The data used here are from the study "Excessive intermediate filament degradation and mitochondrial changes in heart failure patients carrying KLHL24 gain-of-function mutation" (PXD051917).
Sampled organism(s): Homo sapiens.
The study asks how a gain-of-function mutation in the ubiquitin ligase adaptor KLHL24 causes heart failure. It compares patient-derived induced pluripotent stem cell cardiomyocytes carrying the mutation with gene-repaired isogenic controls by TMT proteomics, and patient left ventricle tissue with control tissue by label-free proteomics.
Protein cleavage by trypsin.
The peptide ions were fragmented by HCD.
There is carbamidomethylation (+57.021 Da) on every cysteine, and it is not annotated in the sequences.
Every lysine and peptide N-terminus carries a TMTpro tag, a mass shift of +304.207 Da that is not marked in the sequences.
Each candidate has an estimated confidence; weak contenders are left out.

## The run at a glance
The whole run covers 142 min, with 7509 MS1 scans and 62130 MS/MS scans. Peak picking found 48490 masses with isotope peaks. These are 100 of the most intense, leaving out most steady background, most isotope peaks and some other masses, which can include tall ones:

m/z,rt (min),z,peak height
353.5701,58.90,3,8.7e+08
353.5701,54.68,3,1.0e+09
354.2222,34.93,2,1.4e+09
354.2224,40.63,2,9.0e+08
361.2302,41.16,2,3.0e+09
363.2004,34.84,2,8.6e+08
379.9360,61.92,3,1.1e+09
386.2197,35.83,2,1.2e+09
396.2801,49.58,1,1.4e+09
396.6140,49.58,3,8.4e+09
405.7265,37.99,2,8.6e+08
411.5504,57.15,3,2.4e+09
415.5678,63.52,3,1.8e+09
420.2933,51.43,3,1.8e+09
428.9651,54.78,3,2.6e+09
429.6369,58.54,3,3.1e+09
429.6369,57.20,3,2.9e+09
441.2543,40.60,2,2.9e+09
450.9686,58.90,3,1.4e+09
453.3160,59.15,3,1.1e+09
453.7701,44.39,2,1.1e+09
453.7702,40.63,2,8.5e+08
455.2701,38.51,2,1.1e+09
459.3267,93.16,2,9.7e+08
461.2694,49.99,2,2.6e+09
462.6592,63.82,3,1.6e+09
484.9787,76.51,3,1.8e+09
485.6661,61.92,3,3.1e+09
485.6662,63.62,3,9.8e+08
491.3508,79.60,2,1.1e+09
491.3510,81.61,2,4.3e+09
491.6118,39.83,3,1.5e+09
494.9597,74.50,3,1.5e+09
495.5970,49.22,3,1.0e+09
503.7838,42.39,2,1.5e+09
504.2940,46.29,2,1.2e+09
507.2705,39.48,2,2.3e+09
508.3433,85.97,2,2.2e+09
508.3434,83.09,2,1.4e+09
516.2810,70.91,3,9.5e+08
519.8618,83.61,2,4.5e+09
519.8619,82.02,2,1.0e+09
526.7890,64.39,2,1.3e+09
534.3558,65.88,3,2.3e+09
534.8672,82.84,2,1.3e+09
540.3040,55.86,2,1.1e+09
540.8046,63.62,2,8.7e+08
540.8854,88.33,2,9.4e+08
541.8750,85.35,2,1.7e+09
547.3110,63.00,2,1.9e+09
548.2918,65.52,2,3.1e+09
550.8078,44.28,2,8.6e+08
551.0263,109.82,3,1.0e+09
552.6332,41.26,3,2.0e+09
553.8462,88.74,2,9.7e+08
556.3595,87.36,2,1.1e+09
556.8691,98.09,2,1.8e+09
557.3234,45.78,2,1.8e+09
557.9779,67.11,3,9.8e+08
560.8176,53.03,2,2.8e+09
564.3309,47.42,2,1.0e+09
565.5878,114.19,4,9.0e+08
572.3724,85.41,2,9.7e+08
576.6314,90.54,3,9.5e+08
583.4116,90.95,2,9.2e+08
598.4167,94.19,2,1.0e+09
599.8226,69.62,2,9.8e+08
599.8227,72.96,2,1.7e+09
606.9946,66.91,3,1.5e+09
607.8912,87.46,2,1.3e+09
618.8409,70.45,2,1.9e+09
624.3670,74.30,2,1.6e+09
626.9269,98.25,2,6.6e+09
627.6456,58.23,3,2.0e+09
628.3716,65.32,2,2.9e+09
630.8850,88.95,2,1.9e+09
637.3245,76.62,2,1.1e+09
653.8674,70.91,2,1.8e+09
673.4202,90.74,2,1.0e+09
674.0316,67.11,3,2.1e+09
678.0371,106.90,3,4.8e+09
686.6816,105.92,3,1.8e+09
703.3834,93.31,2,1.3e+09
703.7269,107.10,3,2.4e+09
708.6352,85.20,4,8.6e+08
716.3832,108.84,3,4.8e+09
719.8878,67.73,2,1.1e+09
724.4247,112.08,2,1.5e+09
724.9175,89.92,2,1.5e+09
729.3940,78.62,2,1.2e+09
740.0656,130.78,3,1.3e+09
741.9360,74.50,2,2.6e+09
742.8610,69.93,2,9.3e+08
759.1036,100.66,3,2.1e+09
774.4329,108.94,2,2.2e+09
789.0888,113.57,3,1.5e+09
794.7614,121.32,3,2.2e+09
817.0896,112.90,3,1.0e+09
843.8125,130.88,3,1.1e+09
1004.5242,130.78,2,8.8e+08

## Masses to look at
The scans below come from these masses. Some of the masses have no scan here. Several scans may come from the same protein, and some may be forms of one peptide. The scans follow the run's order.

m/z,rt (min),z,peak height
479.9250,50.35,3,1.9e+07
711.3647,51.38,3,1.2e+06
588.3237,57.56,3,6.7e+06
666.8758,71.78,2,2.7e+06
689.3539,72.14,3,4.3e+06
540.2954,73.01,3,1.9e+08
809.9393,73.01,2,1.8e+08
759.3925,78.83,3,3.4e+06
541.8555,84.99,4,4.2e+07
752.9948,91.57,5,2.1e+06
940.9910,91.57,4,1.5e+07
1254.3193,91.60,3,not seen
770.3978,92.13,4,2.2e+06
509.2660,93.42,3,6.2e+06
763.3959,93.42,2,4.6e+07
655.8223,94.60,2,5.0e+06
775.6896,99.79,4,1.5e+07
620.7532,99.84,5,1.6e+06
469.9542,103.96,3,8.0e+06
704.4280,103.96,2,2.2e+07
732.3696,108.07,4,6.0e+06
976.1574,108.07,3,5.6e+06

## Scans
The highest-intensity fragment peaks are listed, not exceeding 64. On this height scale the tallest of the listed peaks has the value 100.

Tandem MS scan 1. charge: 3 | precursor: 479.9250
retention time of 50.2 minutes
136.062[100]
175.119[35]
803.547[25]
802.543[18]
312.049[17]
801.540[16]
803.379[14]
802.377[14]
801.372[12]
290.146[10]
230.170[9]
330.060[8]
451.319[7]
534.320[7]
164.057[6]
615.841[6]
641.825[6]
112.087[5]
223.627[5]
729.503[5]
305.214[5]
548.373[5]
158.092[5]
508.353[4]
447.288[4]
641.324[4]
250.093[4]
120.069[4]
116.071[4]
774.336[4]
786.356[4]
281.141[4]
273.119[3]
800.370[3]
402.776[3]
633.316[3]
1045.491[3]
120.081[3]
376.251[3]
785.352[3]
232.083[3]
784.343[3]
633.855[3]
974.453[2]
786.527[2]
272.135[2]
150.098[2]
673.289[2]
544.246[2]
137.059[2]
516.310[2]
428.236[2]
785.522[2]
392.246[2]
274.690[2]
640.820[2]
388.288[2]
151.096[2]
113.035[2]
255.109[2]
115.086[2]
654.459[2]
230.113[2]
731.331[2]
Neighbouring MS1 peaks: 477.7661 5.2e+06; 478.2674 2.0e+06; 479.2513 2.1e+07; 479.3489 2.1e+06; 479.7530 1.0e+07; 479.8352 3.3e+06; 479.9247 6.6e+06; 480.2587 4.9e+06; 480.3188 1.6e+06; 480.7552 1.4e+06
Best hit: AASLTEDRDR (confidence 99%)
From: Eukaryotic translation initiation factor 4 gamma 1 (EIF4G1, Q04637)
Peak assignments: 112.087 immonium R-NH3; 158.092 y1-NH3; 175.119 y1; 223.627 y3^2; 272.135 y2-H2O; 273.119 y2-NH3; 281.141 y4^2; 290.146 y2; 305.214 intact tag; 376.251 b1; 428.236 y3-H2O; 447.288 b2; 516.310 b3-H2O; 534.320 b3; 544.246 y4-NH3; 673.289 y5-NH3; 774.336 y6-NH3; 974.453 y8-NH3; 1045.491 y9-NH3

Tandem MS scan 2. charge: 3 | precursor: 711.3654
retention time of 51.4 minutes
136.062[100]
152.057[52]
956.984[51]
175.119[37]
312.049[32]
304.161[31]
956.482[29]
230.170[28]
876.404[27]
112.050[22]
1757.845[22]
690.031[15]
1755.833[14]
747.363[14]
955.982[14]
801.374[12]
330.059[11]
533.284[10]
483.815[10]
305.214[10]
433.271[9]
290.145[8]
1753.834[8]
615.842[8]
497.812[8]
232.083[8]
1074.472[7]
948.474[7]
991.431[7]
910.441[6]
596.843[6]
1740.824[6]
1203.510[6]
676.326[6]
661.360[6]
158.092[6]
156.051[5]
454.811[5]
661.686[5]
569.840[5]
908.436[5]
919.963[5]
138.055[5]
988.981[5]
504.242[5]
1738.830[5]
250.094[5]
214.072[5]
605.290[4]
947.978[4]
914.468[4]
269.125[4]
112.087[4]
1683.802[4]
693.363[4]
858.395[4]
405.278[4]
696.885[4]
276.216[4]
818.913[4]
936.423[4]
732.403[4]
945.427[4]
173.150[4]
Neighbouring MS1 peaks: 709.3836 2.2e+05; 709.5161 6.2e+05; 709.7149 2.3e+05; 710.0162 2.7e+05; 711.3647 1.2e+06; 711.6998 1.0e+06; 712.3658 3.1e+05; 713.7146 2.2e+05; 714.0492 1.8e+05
Best hit: QKEM[+15.9949]DEAATAEER (confidence 99%)
From: Eukaryotic translation initiation factor 4 gamma 1 (EIF4G1, Q04637)
Peak assignments: 112.087 immonium R-NH3; 158.092 y1-NH3; 175.119 y1; 304.161 y2; 305.214 intact tag; 405.278 a1; 433.271 b1; 497.812 b3^2; 504.242 y4; 605.290 y5; 676.326 y6; 690.031 precursor-CH4SO^3; 693.363 b6^2; 747.363 y7; 858.395 y8-H2O; 876.404 y8; 991.431 y9; 1074.472 y10-CH4SO; 1203.510 y11-CH4SO

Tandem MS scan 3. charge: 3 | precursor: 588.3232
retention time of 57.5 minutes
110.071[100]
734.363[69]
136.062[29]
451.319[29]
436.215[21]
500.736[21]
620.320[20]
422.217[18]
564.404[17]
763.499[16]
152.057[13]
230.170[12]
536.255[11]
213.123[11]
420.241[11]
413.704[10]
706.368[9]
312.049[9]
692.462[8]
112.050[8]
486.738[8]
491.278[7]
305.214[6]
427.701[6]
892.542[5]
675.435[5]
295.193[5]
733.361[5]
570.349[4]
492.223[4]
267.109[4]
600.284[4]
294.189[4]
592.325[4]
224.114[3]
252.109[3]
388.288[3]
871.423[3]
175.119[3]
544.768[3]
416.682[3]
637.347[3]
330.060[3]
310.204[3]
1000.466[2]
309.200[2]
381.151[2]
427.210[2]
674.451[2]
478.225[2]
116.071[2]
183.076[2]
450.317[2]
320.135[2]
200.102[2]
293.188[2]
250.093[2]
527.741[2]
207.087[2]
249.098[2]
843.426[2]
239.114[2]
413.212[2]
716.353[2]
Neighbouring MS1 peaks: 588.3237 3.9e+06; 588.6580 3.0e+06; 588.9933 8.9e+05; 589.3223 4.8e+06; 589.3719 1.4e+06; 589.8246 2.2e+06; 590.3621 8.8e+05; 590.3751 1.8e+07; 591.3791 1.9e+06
Best hit: DAENHEAQLK (confidence 99%)
From: Nuclear migration protein nudC (NUDC, Q9Y266)
Peak assignments: 110.071 immonium H; 200.102 internal-AQ; 224.114 internal-NH-CO; 239.114 internal-HE-CO; 249.098 internal-HE-H2O; 252.109 internal-NH; 267.109 internal-HE; 305.214 intact tag; 381.151 internal-ENH; 420.241 b1; 427.210 b5-H2O^2; 427.701 b5-NH3^2; 436.215 b5^2; 451.319 y1; 491.278 b2; 492.223 b6-NH3^2; 500.736 b6^2; 527.741 b7-NH3^2; 536.255 b7^2; 564.404 y2; 592.325 a3; 600.284 b8^2; 620.320 b3; 674.451 y3-H2O; 675.435 y3-NH3; 692.462 y3; 706.368 a4; 716.353 b4-H2O; 734.363 b4; 763.499 y4; 843.426 a5; 871.423 b5; 892.542 y5; 1000.466 b6

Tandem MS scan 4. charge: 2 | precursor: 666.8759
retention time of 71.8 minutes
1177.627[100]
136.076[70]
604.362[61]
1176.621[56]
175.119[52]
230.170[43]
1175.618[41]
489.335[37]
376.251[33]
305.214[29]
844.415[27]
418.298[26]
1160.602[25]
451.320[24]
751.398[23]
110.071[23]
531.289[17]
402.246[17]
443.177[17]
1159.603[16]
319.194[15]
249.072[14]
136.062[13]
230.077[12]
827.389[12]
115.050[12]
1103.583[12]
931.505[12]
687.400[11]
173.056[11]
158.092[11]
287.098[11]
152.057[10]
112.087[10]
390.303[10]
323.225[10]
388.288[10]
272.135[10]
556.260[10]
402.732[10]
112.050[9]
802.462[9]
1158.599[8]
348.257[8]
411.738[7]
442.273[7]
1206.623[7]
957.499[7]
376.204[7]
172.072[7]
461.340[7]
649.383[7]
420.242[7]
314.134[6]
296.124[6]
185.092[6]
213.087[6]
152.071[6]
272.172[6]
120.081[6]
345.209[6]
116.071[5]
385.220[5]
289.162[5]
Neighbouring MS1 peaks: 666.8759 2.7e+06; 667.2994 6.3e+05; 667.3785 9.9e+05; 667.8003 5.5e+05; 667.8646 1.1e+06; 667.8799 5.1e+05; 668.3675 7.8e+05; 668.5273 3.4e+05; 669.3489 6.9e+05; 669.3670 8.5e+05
Best hit: ALPSEELNR (confidence 99%)
From: Eukaryotic translation initiation factor 4 gamma 1 (EIF4G1, Q04637)
Peak assignments: 112.087 immonium R-NH3; 158.092 y1-NH3; 175.119 y1; 272.135 y2-NH3; 289.162 y2; 296.124 internal-PSE-H2O; 305.214 intact tag; 314.134 internal-PSE; 348.257 a1; 376.251 b1; 385.220 y3-NH3; 402.246 y3; 443.177 internal-PSEE; 461.340 a2; 489.335 b2; 531.289 y4; 556.260 internal-PSEEL; 802.462 b5; 827.389 y7-NH3; 844.415 y7; 931.505 b6; 957.499 y8

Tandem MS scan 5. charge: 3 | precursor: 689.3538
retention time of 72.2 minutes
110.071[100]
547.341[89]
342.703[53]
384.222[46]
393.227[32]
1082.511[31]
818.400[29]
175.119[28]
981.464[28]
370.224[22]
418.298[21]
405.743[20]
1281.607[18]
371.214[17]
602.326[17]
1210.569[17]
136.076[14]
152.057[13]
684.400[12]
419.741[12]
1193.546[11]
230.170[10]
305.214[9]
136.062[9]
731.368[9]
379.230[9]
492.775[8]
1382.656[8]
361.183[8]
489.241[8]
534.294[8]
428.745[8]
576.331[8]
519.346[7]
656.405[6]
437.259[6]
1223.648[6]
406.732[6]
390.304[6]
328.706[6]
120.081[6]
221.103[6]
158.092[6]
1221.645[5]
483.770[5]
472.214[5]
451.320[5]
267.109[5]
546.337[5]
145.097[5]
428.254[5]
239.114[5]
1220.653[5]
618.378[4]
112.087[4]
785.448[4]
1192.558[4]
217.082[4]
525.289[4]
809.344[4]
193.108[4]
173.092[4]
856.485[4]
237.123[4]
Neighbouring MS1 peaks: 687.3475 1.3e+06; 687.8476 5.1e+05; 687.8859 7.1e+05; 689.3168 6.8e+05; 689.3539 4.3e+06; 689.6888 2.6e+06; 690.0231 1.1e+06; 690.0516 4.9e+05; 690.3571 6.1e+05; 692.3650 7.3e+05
Best hit: LEHTAQTYSELQGER (confidence 99%)
From: E3 ubiquitin-protein ligase UBR5 (UBR5, O95071)
Peak assignments: 110.071 immonium H; 112.087 immonium R-NH3; 136.076 immonium Y; 145.097 internal-TA-CO; 158.092 y1-NH3; 173.092 internal-TA; 175.119 y1; 217.082 internal-SE; 221.103 internal-HT-H2O; 239.114 internal-HT; 267.109 internal-EH; 305.214 intact tag; 342.703 b3^2; 361.183 y3; 384.222 b4-H2O^2; 390.304 a1; 393.227 b4^2; 418.298 b1; 419.741 b5-H2O^2; 428.745 b5^2; 472.214 y4-NH3; 483.770 b6-H2O^2; 489.241 y4; 492.775 b6^2; 519.346 a2; 534.294 b7-H2O^2; 547.341 b2; 602.326 y5; 656.405 a3; 684.400 b3; 731.368 y6; 785.448 b4; 818.400 y7; 856.485 b5; 981.464 y8; 1082.511 y9; 1192.558 y10-H2O; 1193.546 y10-NH3; 1210.569 y10; 1281.607 y11; 1382.656 y12

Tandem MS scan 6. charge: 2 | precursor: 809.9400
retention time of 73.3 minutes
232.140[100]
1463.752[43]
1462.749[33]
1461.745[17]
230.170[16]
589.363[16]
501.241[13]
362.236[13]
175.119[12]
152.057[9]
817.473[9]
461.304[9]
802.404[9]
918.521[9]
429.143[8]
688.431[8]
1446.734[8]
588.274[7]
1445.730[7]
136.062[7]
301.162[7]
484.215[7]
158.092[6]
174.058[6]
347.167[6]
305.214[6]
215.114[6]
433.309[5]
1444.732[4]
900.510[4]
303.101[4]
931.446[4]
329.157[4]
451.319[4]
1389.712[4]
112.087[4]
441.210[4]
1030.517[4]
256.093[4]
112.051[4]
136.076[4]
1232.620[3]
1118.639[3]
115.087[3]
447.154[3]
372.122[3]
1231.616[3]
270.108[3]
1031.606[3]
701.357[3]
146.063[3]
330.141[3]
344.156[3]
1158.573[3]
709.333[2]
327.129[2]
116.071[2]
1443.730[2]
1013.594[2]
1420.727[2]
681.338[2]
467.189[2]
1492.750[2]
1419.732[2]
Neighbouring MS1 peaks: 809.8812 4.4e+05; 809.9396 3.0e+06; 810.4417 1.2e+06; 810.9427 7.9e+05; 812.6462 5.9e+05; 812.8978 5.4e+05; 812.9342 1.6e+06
Best hit: GVQVETISPGDGR (confidence 99%)
From: Peptidyl-prolyl cis-trans isomerase FKBP1A (FKBP1A, P62942)
Peak assignments: 112.087 immonium R-NH3; 158.092 y1-NH3; 175.119 y1; 215.114 y2-NH3; 232.140 y2; 270.108 internal-PGD; 305.214 intact tag; 327.129 internal-PGDG; 329.157 y3-H2O; 330.141 y3-NH3; 347.167 y3; 362.236 b1; 433.309 a2; 461.304 b2; 484.215 y5-NH3; 501.241 y5; 588.274 y6; 589.363 b3; 688.431 b4; 701.357 y7; 802.404 y8; 817.473 b5; 900.510 b6-H2O; 918.521 b6; 931.446 y9; 1013.594 b7-H2O; 1030.517 y10; 1031.606 b7; 1118.639 b8; 1158.573 y11

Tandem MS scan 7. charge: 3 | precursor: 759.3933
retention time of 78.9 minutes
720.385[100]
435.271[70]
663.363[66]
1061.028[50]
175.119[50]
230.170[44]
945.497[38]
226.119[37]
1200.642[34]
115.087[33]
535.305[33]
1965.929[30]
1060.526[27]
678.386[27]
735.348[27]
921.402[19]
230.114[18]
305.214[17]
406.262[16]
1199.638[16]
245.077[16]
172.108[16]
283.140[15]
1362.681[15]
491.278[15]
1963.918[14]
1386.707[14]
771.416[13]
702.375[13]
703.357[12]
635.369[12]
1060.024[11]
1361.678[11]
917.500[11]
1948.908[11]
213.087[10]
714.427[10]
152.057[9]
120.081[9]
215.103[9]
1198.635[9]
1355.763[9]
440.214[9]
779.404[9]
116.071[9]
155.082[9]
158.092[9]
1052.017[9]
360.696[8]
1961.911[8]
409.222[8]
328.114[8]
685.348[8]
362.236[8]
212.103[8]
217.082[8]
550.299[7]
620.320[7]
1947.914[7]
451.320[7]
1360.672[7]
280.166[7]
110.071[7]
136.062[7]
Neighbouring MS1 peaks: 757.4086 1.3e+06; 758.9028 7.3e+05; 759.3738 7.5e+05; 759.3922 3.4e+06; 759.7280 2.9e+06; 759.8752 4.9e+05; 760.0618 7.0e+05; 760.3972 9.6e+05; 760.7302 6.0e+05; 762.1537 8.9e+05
Best hit: GEEDADGSKTQDLFR (confidence 99%)
From: Eukaryotic translation initiation factor 4 gamma 1 (EIF4G1, Q04637)
Peak assignments: 120.081 immonium F; 158.092 y1-NH3; 175.119 y1; 305.214 intact tag; 362.236 b1; 435.271 y3; 491.278 b2; 550.299 y4; 620.320 b3; 678.386 y9^2; 735.348 b4; 771.416 y11^2; 779.404 y6; 1355.763 y9

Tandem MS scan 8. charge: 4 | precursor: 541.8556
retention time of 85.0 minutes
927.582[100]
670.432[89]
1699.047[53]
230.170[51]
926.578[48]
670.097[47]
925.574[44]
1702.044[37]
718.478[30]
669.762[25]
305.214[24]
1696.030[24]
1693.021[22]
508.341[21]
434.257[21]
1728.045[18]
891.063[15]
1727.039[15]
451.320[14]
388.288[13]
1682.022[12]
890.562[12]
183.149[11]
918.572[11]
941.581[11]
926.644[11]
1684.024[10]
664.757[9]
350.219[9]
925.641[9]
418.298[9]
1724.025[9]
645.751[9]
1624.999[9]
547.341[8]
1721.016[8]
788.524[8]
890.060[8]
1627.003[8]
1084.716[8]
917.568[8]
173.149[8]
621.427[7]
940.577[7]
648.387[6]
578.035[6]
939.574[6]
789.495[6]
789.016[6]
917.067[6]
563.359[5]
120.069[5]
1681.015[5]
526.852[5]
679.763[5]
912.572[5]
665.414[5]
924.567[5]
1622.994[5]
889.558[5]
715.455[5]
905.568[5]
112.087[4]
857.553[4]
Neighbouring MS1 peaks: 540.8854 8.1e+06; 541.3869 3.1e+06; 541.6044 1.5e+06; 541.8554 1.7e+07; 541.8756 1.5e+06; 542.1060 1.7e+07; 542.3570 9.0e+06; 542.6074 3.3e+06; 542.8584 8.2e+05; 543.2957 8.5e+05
Best hit: EITKPLRPLGK (confidence 90%)
From: Eukaryotic translation initiation factor 4 gamma 1 (EIF4G1, Q04637)
Peak assignments: 112.087 immonium R-NH3; 305.214 intact tag; 434.257 b1; 451.320 y1; 508.341 y2; 547.341 b2; 621.427 y3; 648.387 b3; 715.455 b7-NH3^2; 718.478 y4; 857.553 b10^2; 1084.716 y7

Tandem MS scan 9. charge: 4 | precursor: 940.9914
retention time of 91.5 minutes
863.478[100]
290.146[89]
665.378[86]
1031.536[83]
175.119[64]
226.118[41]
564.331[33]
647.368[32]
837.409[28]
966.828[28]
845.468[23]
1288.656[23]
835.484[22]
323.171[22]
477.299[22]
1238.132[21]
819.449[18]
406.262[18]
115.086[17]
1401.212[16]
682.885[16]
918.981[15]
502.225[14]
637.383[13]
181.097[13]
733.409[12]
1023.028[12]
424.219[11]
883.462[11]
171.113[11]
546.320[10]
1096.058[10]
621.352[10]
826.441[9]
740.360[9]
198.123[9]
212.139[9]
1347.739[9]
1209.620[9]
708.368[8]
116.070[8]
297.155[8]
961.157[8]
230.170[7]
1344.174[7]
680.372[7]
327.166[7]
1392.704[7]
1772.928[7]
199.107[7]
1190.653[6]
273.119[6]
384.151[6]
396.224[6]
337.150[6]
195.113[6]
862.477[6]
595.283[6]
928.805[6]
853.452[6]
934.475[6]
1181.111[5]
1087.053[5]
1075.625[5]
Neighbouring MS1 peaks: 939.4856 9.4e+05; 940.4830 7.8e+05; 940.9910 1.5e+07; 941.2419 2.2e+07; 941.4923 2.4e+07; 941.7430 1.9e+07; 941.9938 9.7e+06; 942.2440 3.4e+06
Best hit: TASTPTPPQTGGGLEPQANGETPQVAVIVRPDDR (confidence 99%)
From: Eukaryotic translation initiation factor 4 gamma 1 (EIF4G1, Q04637)
Peak assignments: 171.113 internal-GL; 175.119 y1; 181.097 internal-TP-H2O; 195.113 internal-PP; 198.123 internal-PQ-CO; 199.107 internal-TP; 226.118 internal-PQ; 273.119 y2-NH3; 290.146 y2; 297.155 internal-PQA; 323.171 internal-PPQ; 327.166 internal-PQT; 396.224 internal-PQVA; 406.262 b1; 424.219 internal-TPPQ; 477.299 b2; 502.225 y4; 546.320 b3-H2O; 564.331 b3; 637.383 a4; 647.368 b4-H2O; 665.378 b4; 682.885 y12^2; 733.409 y13^2; 826.441 y15^2; 835.484 a6; 845.468 b6-H2O; 853.452 y7-NH3; 863.478 b6; 883.462 y16^2; 918.981 y17^2; 934.475 y27^3; 966.828 y28^3; 1023.028 y19-NH3^2; 1031.536 y19^2; 1087.053 y20-H2O^2; 1096.058 y20^2; 1181.111 y22^2; 1209.620 y23^2; 1238.132 y24^2; 1288.656 y25^2; 1344.174 y26-NH3^2; 1347.739 y12-NH3; 1392.704 y27-NH3^2; 1401.212 y27^2

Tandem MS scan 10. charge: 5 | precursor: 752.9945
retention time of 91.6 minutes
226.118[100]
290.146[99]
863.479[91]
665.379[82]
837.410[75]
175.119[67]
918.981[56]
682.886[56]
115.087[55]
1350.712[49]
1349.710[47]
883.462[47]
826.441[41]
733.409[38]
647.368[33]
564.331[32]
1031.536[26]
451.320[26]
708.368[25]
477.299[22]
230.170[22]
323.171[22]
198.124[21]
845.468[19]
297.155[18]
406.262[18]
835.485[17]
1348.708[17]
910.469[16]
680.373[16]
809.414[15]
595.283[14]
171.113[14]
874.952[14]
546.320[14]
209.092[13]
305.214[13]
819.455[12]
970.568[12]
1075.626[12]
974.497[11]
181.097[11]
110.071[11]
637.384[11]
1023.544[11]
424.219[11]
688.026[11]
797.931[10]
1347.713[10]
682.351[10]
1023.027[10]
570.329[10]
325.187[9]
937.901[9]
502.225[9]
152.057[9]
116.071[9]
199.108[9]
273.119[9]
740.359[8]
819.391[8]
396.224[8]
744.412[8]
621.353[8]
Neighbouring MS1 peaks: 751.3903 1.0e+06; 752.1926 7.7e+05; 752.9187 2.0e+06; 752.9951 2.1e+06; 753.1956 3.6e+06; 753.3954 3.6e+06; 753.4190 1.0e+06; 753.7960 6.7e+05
The same neutral mass as scan 9, at another charge and at about the same time. Recurring here: scan 9's y2, y4, y12^2, y13^2, y15^2, y16^2, y17^2 and y19^2.
Best hit: TASTPTPPQTGGGLEPQANGETPQVAVIVRPDDR (confidence 90%)
From: Eukaryotic translation initiation factor 4 gamma 1 (EIF4G1, Q04637)
Peak assignments: 171.113 internal-GL; 175.119 y1; 181.097 internal-TP-H2O; 198.124 internal-PQ-CO; 199.108 internal-TP; 226.118 internal-PQ; 273.119 y2-NH3; 290.146 y2; 297.155 internal-PQA; 305.214 intact tag; 323.171 internal-PPQ; 325.187 internal-PQV; 396.224 internal-PQVA; 406.262 b1; 424.219 internal-TPPQ; 477.299 b2; 502.225 y4; 546.320 b3-H2O; 564.331 b3; 570.329 y10^2; 637.384 a4; 647.368 b4-H2O; 665.379 b4; 682.886 y12^2; 688.026 y19^3; 733.409 y13^2; 797.931 y14^2; 826.441 y15^2; 835.485 a6; 845.468 b6-H2O; 863.479 b6; 874.952 y16-NH3^2; 883.462 y16^2; 910.469 y17-NH3^2; 918.981 y17^2; 974.497 y18-NH3^2; 1023.027 y19-NH3^2; 1031.536 y19^2

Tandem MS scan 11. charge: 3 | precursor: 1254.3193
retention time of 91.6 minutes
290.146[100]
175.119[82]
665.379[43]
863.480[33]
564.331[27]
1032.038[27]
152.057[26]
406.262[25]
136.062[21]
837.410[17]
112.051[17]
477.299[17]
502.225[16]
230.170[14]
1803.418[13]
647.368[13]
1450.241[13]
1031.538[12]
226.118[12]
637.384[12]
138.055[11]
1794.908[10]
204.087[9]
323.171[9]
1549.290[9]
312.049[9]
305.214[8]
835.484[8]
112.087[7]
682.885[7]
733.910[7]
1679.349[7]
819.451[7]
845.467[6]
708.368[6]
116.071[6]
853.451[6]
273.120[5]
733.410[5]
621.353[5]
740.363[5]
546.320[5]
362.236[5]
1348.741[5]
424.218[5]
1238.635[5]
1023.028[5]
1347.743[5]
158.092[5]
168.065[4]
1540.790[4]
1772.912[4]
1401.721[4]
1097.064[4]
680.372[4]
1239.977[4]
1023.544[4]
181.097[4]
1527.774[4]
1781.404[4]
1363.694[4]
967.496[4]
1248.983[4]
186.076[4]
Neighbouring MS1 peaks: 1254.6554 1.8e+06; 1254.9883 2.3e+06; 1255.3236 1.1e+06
Same neutral mass as scan 10, in a different charge state and at about the same time. The peaks in common include that scan's b4, b6, y1, y2, y4, y12^2, y13^2 and y19^2.
Best hit: TASTPTPPQTGGGLEPQANGETPQVAVIVRPDDR (confidence 90%)
From: Eukaryotic translation initiation factor 4 gamma 1 (EIF4G1, Q04637)
Peak assignments: 112.087 immonium R-NH3; 158.092 y1-NH3; 175.119 y1; 226.118 internal-PQ; 273.120 y2-NH3; 290.146 y2; 305.214 intact tag; 323.171 internal-PPQ; 406.262 b1; 424.218 internal-TPPQ; 477.299 b2; 502.225 y4; 546.320 b3-H2O; 564.331 b3; 637.384 a4; 647.368 b4-H2O; 665.379 b4; 682.885 y12^2; 733.410 y13^2; 733.910 y13^2 iso1; 740.363 y6-NH3; 835.484 a6; 845.467 b6-H2O; 853.451 y7-NH3; 863.480 b6; 1023.028 y19-NH3^2; 1031.538 y19^2; 1032.038 y19^2 iso1; 1347.743 y12-NH3; 1348.741 y12-NH3 iso1

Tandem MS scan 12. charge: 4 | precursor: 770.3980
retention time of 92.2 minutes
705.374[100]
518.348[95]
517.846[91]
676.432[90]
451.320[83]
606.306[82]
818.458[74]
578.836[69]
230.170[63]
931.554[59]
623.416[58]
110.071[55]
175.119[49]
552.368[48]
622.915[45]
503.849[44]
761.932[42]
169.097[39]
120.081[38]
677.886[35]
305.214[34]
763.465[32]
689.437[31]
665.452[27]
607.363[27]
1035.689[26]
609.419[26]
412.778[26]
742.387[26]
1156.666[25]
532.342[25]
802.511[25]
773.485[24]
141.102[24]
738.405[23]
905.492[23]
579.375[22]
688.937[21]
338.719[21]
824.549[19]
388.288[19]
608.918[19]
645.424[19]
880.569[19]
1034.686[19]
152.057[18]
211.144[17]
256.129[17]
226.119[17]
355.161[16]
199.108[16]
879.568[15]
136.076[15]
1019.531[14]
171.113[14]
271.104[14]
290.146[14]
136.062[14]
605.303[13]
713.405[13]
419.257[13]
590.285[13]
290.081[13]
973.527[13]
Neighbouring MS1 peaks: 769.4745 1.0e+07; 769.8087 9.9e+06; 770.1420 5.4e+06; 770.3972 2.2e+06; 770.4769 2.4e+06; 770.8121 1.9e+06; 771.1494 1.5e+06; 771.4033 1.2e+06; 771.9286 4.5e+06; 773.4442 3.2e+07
Best hit: EGDVLSNCEFTPAPTPQEHLTK (confidence 99%)
From: Tetratricopeptide repeat protein 27 (TTC27, Q6P3X3)
Peak assignments: 110.071 immonium H; 120.081 immonium F; 305.214 intact tag; 355.161 internal-PQE; 451.320 y1; 552.368 y2; 578.836 y7^2; 605.303 internal-PQEHL; 606.306 b3; 665.452 y3; 677.886 y9^2; 705.374 b4; 713.405 y10^2; 761.932 y11^2; 802.511 y4; 818.458 b5; 905.492 b6; 931.554 y5; 1019.531 b7; 1156.666 y7

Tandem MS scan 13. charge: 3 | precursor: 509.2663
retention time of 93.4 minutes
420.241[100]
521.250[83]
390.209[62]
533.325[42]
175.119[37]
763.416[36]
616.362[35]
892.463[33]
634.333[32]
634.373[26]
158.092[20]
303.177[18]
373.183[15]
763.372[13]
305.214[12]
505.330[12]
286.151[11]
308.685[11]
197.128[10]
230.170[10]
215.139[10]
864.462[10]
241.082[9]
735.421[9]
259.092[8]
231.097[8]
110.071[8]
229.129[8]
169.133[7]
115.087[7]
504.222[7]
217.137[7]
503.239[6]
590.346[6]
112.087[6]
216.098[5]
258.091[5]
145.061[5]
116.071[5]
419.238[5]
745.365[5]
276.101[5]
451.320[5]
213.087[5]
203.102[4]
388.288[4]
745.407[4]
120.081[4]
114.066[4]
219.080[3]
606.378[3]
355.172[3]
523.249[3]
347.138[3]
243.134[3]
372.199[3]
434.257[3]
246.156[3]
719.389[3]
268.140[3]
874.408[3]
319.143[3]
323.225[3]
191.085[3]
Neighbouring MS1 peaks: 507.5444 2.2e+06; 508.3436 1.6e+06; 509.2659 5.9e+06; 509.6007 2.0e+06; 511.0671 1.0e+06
Best hit: DITEEIMSGAR (confidence 99%)
From: Eukaryotic translation initiation factor 4 gamma 1 (EIF4G1, Q04637)
Peak assignments: 112.087 immonium R-NH3; 145.061 internal-SG; 158.092 y1-NH3; 175.119 y1; 191.085 internal-MS-CO; 197.128 internal-IT-H2O; 203.102 internal-TE-CO; 213.087 internal-TE-H2O; 215.139 internal-IT; 216.098 internal-SGA; 219.080 internal-MS; 229.129 y2-NH3; 231.097 internal-TE; 241.082 internal-EE-H2O; 243.134 internal-EI; 246.156 y2; 258.091 internal-MSG-H2O; 259.092 internal-EE; 276.101 internal-MSG; 286.151 y3-NH3; 303.177 y3; 305.214 intact tag; 347.138 internal-MSGA; 372.199 y4-H2O; 373.183 y4-NH3; 390.209 y4; 420.241 b1; 503.239 y5-H2O; 504.222 y5-NH3; 505.330 a2; 521.250 y5; 533.325 b2; 606.378 a3; 616.362 b3-H2O; 634.333 y6; 634.373 b3; 735.421 a4; 745.365 y7-H2O; 745.407 b4-H2O; 763.372 y7; 763.416 b4; 864.462 a5; 874.408 y8-H2O; 892.463 b5

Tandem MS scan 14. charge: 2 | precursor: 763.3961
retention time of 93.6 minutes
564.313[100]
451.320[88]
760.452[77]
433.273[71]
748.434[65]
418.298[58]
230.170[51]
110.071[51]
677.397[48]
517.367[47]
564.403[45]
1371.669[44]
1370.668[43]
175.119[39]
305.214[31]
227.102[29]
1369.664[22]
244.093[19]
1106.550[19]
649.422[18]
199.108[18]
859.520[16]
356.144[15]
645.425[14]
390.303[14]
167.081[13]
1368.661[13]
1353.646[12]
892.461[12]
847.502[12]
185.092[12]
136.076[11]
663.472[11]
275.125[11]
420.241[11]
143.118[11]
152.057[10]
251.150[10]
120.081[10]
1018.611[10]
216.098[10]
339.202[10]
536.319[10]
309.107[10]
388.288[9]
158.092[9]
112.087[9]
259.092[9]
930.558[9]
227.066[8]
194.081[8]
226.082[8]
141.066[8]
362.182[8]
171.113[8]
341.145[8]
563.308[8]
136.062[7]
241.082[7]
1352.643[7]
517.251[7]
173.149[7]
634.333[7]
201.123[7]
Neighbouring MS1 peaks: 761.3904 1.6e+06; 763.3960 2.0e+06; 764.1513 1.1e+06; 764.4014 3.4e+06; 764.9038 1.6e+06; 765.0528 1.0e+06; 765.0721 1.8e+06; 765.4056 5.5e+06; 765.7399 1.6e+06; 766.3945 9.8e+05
Same neutral mass as scan 13, at another charge and at about the same time. Recurring here: that scan's b1, b5, y1 and y6.
Best hit: DITEEIMSGAR (confidence 90%)
From: Eukaryotic translation initiation factor 4 gamma 1 (EIF4G1, Q04637)
Peak assignments: 112.087 immonium R-NH3; 158.092 y1-NH3; 175.119 y1; 305.214 intact tag; 420.241 b1; 634.333 y6; 892.461 b5; 1106.550 y10

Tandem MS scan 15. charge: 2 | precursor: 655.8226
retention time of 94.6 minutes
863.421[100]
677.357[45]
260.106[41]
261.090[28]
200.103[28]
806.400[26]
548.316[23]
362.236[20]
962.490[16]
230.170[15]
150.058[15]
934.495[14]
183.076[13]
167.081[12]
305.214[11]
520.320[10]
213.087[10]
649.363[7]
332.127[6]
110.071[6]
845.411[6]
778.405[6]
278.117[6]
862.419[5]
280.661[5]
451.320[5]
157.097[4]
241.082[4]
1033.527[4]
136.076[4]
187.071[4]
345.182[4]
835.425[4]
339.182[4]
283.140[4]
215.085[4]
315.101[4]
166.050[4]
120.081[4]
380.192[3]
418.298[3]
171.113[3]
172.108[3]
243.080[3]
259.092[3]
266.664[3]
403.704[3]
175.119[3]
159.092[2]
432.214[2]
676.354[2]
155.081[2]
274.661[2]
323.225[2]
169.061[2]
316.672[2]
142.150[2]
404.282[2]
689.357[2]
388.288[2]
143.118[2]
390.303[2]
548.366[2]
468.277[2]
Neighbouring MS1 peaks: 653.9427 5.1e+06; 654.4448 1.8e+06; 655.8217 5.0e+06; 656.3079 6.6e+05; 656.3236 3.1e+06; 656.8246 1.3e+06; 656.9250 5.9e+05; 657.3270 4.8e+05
Best hit: GWEEGVAQM (confidence 99%)
From: Peptidyl-prolyl cis-trans isomerase FKBP1A (FKBP1A, P62942)
Peak assignments: 143.118 internal-VA-CO; 150.058 y1; 157.097 internal-GV; 159.092 immonium W; 169.061 internal-EG-H2O; 171.113 internal-VA; 172.108 internal-AQ-CO; 187.071 internal-EG; 200.103 internal-AQ; 241.082 internal-EE-H2O; 259.092 internal-EE; 260.106 y2-H2O; 261.090 y2-NH3; 278.117 y2; 305.214 intact tag; 332.127 y3-NH3; 362.236 b1; 520.320 a2; 548.316 b2; 649.363 a3; 677.357 b3; 778.405 a4; 806.400 b4; 835.425 a5; 845.411 b5-H2O; 863.421 b5; 934.495 a6; 962.490 b6; 1033.527 b7

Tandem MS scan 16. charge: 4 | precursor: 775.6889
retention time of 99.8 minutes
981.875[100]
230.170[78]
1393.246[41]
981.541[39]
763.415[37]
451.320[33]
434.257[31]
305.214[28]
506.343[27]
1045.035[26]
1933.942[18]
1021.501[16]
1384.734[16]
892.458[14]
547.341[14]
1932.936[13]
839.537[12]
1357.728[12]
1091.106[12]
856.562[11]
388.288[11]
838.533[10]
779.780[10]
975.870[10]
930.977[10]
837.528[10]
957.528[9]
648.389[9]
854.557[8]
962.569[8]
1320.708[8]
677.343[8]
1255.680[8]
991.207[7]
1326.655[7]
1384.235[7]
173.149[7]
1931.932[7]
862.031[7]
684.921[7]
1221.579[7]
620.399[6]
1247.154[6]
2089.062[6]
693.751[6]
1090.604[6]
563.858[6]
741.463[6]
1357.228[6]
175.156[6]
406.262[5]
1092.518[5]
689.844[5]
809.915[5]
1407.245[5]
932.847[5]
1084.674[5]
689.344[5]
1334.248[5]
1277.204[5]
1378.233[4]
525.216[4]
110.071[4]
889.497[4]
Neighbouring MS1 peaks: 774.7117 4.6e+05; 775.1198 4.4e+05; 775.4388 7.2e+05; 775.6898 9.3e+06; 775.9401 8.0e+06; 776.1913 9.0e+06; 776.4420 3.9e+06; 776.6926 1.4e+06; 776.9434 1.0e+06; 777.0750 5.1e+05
Best hit: ELTDEEAERLQLEIDQKK (confidence 99%)
From: Nuclear migration protein nudC (NUDC, Q9Y266)
Peak assignments: 305.214 intact tag; 406.262 a1; 434.257 b1; 451.320 y1; 506.343 y3^2; 547.341 b2; 563.858 y4^2; 620.399 y5^2; 648.389 b3; 684.921 y6^2; 689.344 b9^2; 689.844 b9^2 iso1; 693.751 y12^3; 741.463 y7^2; 763.415 b4; 779.780 y14^3; 809.915 b11^2; 862.031 y9^2; 889.497 y17^3; 892.458 b5; 930.977 b13^2; 1021.501 b6; 1045.035 b15^2; 1221.579 b8; 1277.204 y16^2; 2089.062 b15

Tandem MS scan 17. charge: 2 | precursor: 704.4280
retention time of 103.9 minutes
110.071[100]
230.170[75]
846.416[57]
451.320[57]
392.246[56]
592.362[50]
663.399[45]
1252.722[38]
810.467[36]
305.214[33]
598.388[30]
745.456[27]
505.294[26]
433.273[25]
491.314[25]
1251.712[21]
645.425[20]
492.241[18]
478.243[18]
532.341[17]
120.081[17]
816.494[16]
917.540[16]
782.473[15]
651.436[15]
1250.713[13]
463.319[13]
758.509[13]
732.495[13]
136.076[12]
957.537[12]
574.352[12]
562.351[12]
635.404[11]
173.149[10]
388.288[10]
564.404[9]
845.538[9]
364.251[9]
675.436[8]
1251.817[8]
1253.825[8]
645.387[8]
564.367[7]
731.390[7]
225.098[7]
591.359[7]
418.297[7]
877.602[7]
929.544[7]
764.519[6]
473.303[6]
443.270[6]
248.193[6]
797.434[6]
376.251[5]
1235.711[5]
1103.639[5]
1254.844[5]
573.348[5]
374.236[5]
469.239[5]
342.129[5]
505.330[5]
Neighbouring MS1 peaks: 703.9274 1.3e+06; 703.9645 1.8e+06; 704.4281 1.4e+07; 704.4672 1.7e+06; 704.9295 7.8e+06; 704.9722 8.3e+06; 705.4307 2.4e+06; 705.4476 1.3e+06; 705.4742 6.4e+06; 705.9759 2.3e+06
Best hit: SVTAFFK (confidence 99%)
From: Eukaryotic translation initiation factor 4 gamma 1 (EIF4G1, Q04637)
Peak assignments: 120.081 immonium F; 305.214 intact tag; 364.251 a1; 392.246 b1; 451.320 y1; 463.319 a2; 473.303 b2-H2O; 491.314 b2; 564.367 a3; 574.352 b3-H2O; 592.362 b3; 598.388 y2; 635.404 a4; 645.387 b4-H2O; 663.399 b4; 745.456 y3; 782.473 a5; 810.467 b5; 816.494 y4; 917.540 y5; 929.544 a6; 957.537 b6

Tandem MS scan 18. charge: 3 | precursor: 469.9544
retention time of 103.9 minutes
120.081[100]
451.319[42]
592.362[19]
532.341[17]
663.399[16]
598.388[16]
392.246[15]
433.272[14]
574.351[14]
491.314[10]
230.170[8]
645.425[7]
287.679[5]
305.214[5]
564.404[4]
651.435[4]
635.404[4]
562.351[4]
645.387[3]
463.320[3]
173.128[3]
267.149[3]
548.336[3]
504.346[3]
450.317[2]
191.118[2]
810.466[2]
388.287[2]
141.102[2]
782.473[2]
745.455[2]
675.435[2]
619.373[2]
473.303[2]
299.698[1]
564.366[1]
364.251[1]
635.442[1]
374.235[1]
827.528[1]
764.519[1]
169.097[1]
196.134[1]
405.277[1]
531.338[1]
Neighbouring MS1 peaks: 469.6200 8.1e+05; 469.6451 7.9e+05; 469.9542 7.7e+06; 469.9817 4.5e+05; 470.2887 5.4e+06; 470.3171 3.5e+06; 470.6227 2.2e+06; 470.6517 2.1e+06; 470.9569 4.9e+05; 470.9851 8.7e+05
The same neutral mass as scan 17, in a different charge state and at about the same time. Shared peaks include that scan's b1, b2, b3, b4, b5, y1, y2 and y3.
Best hit: SVTAFFK (confidence 99%)
From: Eukaryotic translation initiation factor 4 gamma 1 (EIF4G1, Q04637)
Peak assignments: 120.081 immonium F; 299.698 y2^2; 305.214 intact tag; 364.251 a1; 392.246 b1; 451.319 y1; 463.320 a2; 473.303 b2-H2O; 491.314 b2; 564.366 a3; 574.351 b3-H2O; 592.362 b3; 598.388 y2; 635.404 a4; 645.387 b4-H2O; 663.399 b4; 745.455 y3; 782.473 a5; 810.466 b5

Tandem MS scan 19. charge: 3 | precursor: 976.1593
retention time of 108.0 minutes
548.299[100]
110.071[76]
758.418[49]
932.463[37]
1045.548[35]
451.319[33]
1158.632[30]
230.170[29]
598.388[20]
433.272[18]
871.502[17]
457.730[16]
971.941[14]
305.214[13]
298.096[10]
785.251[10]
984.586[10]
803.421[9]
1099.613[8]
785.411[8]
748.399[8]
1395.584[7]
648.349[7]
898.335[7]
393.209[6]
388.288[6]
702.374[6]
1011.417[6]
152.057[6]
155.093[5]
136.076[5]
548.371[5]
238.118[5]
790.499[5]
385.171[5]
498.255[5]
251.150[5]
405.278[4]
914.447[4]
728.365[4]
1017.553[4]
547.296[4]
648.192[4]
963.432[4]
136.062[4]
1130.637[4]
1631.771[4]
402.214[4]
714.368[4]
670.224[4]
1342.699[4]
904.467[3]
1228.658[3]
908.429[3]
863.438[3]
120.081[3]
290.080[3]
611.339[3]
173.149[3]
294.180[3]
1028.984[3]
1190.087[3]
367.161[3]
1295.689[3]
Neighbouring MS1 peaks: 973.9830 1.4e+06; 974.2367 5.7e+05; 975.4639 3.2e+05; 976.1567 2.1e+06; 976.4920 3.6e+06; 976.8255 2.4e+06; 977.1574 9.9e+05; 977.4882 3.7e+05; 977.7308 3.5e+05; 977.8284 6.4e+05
Best hit: QDPGTELLHCENEDLICFK (confidence 99%)
From: Adenosine 5'-monophosphoramidase HINT3 (HINT3, Q9NQE9)
Peak assignments: 110.071 immonium H; 120.081 immonium F; 251.150 internal-LH; 290.080 internal-CE; 298.096 internal-HC; 305.214 intact tag; 385.171 internal-PGTE; 405.278 a1; 433.272 b1; 451.319 y1; 498.255 internal-PGTEL; 548.299 b2; 598.388 y2; 611.339 internal-PGTELL; 648.349 b9^2; 702.374 b4; 728.365 b10^2; 758.418 y3; 785.411 b5-H2O; 803.421 b5; 871.502 y4; 904.467 a6; 932.463 b6; 963.432 b14-NH3^2; 971.941 b14^2; 984.586 y5; 1017.553 a7; 1045.548 b7; 1099.613 y6; 1130.637 a8; 1158.632 b8; 1190.087 y17^2; 1228.658 y7; 1295.689 b9; 1342.699 y8; 1631.771 y10

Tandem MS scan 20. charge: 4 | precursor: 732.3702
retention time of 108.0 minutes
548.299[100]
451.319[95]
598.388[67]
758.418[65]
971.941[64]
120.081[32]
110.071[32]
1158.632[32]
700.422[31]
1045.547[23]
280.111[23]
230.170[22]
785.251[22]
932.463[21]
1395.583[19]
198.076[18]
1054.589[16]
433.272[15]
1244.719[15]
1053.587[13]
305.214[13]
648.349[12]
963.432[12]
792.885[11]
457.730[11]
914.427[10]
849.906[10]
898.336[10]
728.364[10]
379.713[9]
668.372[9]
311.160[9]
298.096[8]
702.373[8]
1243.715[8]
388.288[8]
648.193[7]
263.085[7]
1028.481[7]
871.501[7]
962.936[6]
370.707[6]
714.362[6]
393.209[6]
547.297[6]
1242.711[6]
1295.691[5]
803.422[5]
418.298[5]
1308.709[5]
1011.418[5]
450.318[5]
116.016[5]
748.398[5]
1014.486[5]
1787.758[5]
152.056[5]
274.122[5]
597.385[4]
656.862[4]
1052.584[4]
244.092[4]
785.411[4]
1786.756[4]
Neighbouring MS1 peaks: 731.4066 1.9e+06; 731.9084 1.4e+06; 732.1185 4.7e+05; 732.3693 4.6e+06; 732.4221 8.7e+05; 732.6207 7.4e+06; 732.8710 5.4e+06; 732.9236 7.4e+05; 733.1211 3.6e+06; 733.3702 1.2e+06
Same neutral mass as scan 19, in a different charge state and at about the same time. Recurring here: that scan's b9, b9^2, b10^2, b14^2, y1, y2, y3 and y4.
Best hit: QDPGTELLHCENEDLICFK (confidence 99%)
From: Adenosine 5'-monophosphoramidase HINT3 (HINT3, Q9NQE9)
Peak assignments: 110.071 immonium H; 120.081 immonium F; 244.092 internal-EN; 274.122 internal-IC; 298.096 internal-HC; 305.214 intact tag; 379.713 y3^2; 433.272 b1; 451.319 y1; 548.299 b2; 598.388 y2; 648.349 b9^2; 702.373 b4; 728.364 b10^2; 758.418 y3; 785.411 b5-H2O; 792.885 b11^2; 803.422 b5; 849.906 b12^2; 871.501 y4; 914.427 b13^2; 932.463 b6; 962.936 b14-H2O^2; 963.432 b14-NH3^2; 971.941 b14^2; 1028.481 b15^2; 1045.547 b7; 1158.632 b8; 1295.691 b9

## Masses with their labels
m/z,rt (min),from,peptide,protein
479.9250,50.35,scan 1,AASLTEDRDR,EIF4G1
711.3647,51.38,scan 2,QKEM[+15.9949]DEAATAEER,EIF4G1
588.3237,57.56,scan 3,DAENHEAQLK,NUDC
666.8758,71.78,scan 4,ALPSEELNR,EIF4G1
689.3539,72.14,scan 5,LEHTAQTYSELQGER,UBR5
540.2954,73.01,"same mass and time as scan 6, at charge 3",GVQVETISPGDGR,FKBP1A
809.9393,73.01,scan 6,GVQVETISPGDGR,FKBP1A
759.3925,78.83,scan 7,GEEDADGSKTQDLFR,EIF4G1
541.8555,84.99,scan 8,EITKPLRPLGK,EIF4G1
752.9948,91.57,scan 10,TASTPTPPQTGGGLEPQANGETPQVAVIVRPDDR,EIF4G1
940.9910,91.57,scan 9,TASTPTPPQTGGGLEPQANGETPQVAVIVRPDDR,EIF4G1
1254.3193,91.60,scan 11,TASTPTPPQTGGGLEPQANGETPQVAVIVRPDDR,EIF4G1
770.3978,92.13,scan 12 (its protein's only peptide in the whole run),EGDVLSNCEFTPAPTPQEHLTK,TTC27 (rests on one peptide)
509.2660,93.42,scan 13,DITEEIMSGAR,EIF4G1
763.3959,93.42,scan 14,DITEEIMSGAR,EIF4G1
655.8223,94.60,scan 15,GWEEGVAQM,FKBP1A
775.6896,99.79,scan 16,ELTDEEAERLQLEIDQKK,NUDC
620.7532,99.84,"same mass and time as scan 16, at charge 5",ELTDEEAERLQLEIDQKK,NUDC
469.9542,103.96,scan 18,SVTAFFK,EIF4G1
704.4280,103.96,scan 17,SVTAFFK,EIF4G1
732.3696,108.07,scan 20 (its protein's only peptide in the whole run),QDPGTELLHCENEDLICFK,HINT3 (rests on one peptide)
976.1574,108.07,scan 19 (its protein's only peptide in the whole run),QDPGTELLHCENEDLICFK,HINT3 (rests on one peptide)

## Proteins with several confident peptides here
- Scans 1, 2, 4, 7, 8, 9, 10, 11, 13, 14, 17 and 18: 8 peptides of Eukaryotic translation initiation factor 4 gamma 1 (EIF4G1, Q04637). These scans cover residues 191-235, 748-762, 865-877, 1207-1216, 1361-1371, 1437-1445 and 1581-1587 of its 1599 residues.
- Scans 3 and 16: 2 peptides of Nuclear migration protein nudC (NUDC, Q9Y266). These scans cover residues 106-133 of its 331 residues.
- Scans 6 and 15: 2 peptides of Peptidyl-prolyl cis-trans isomerase FKBP1A (FKBP1A, P62942). These scans cover residues 2-14 and 59-67 of its 108 residues.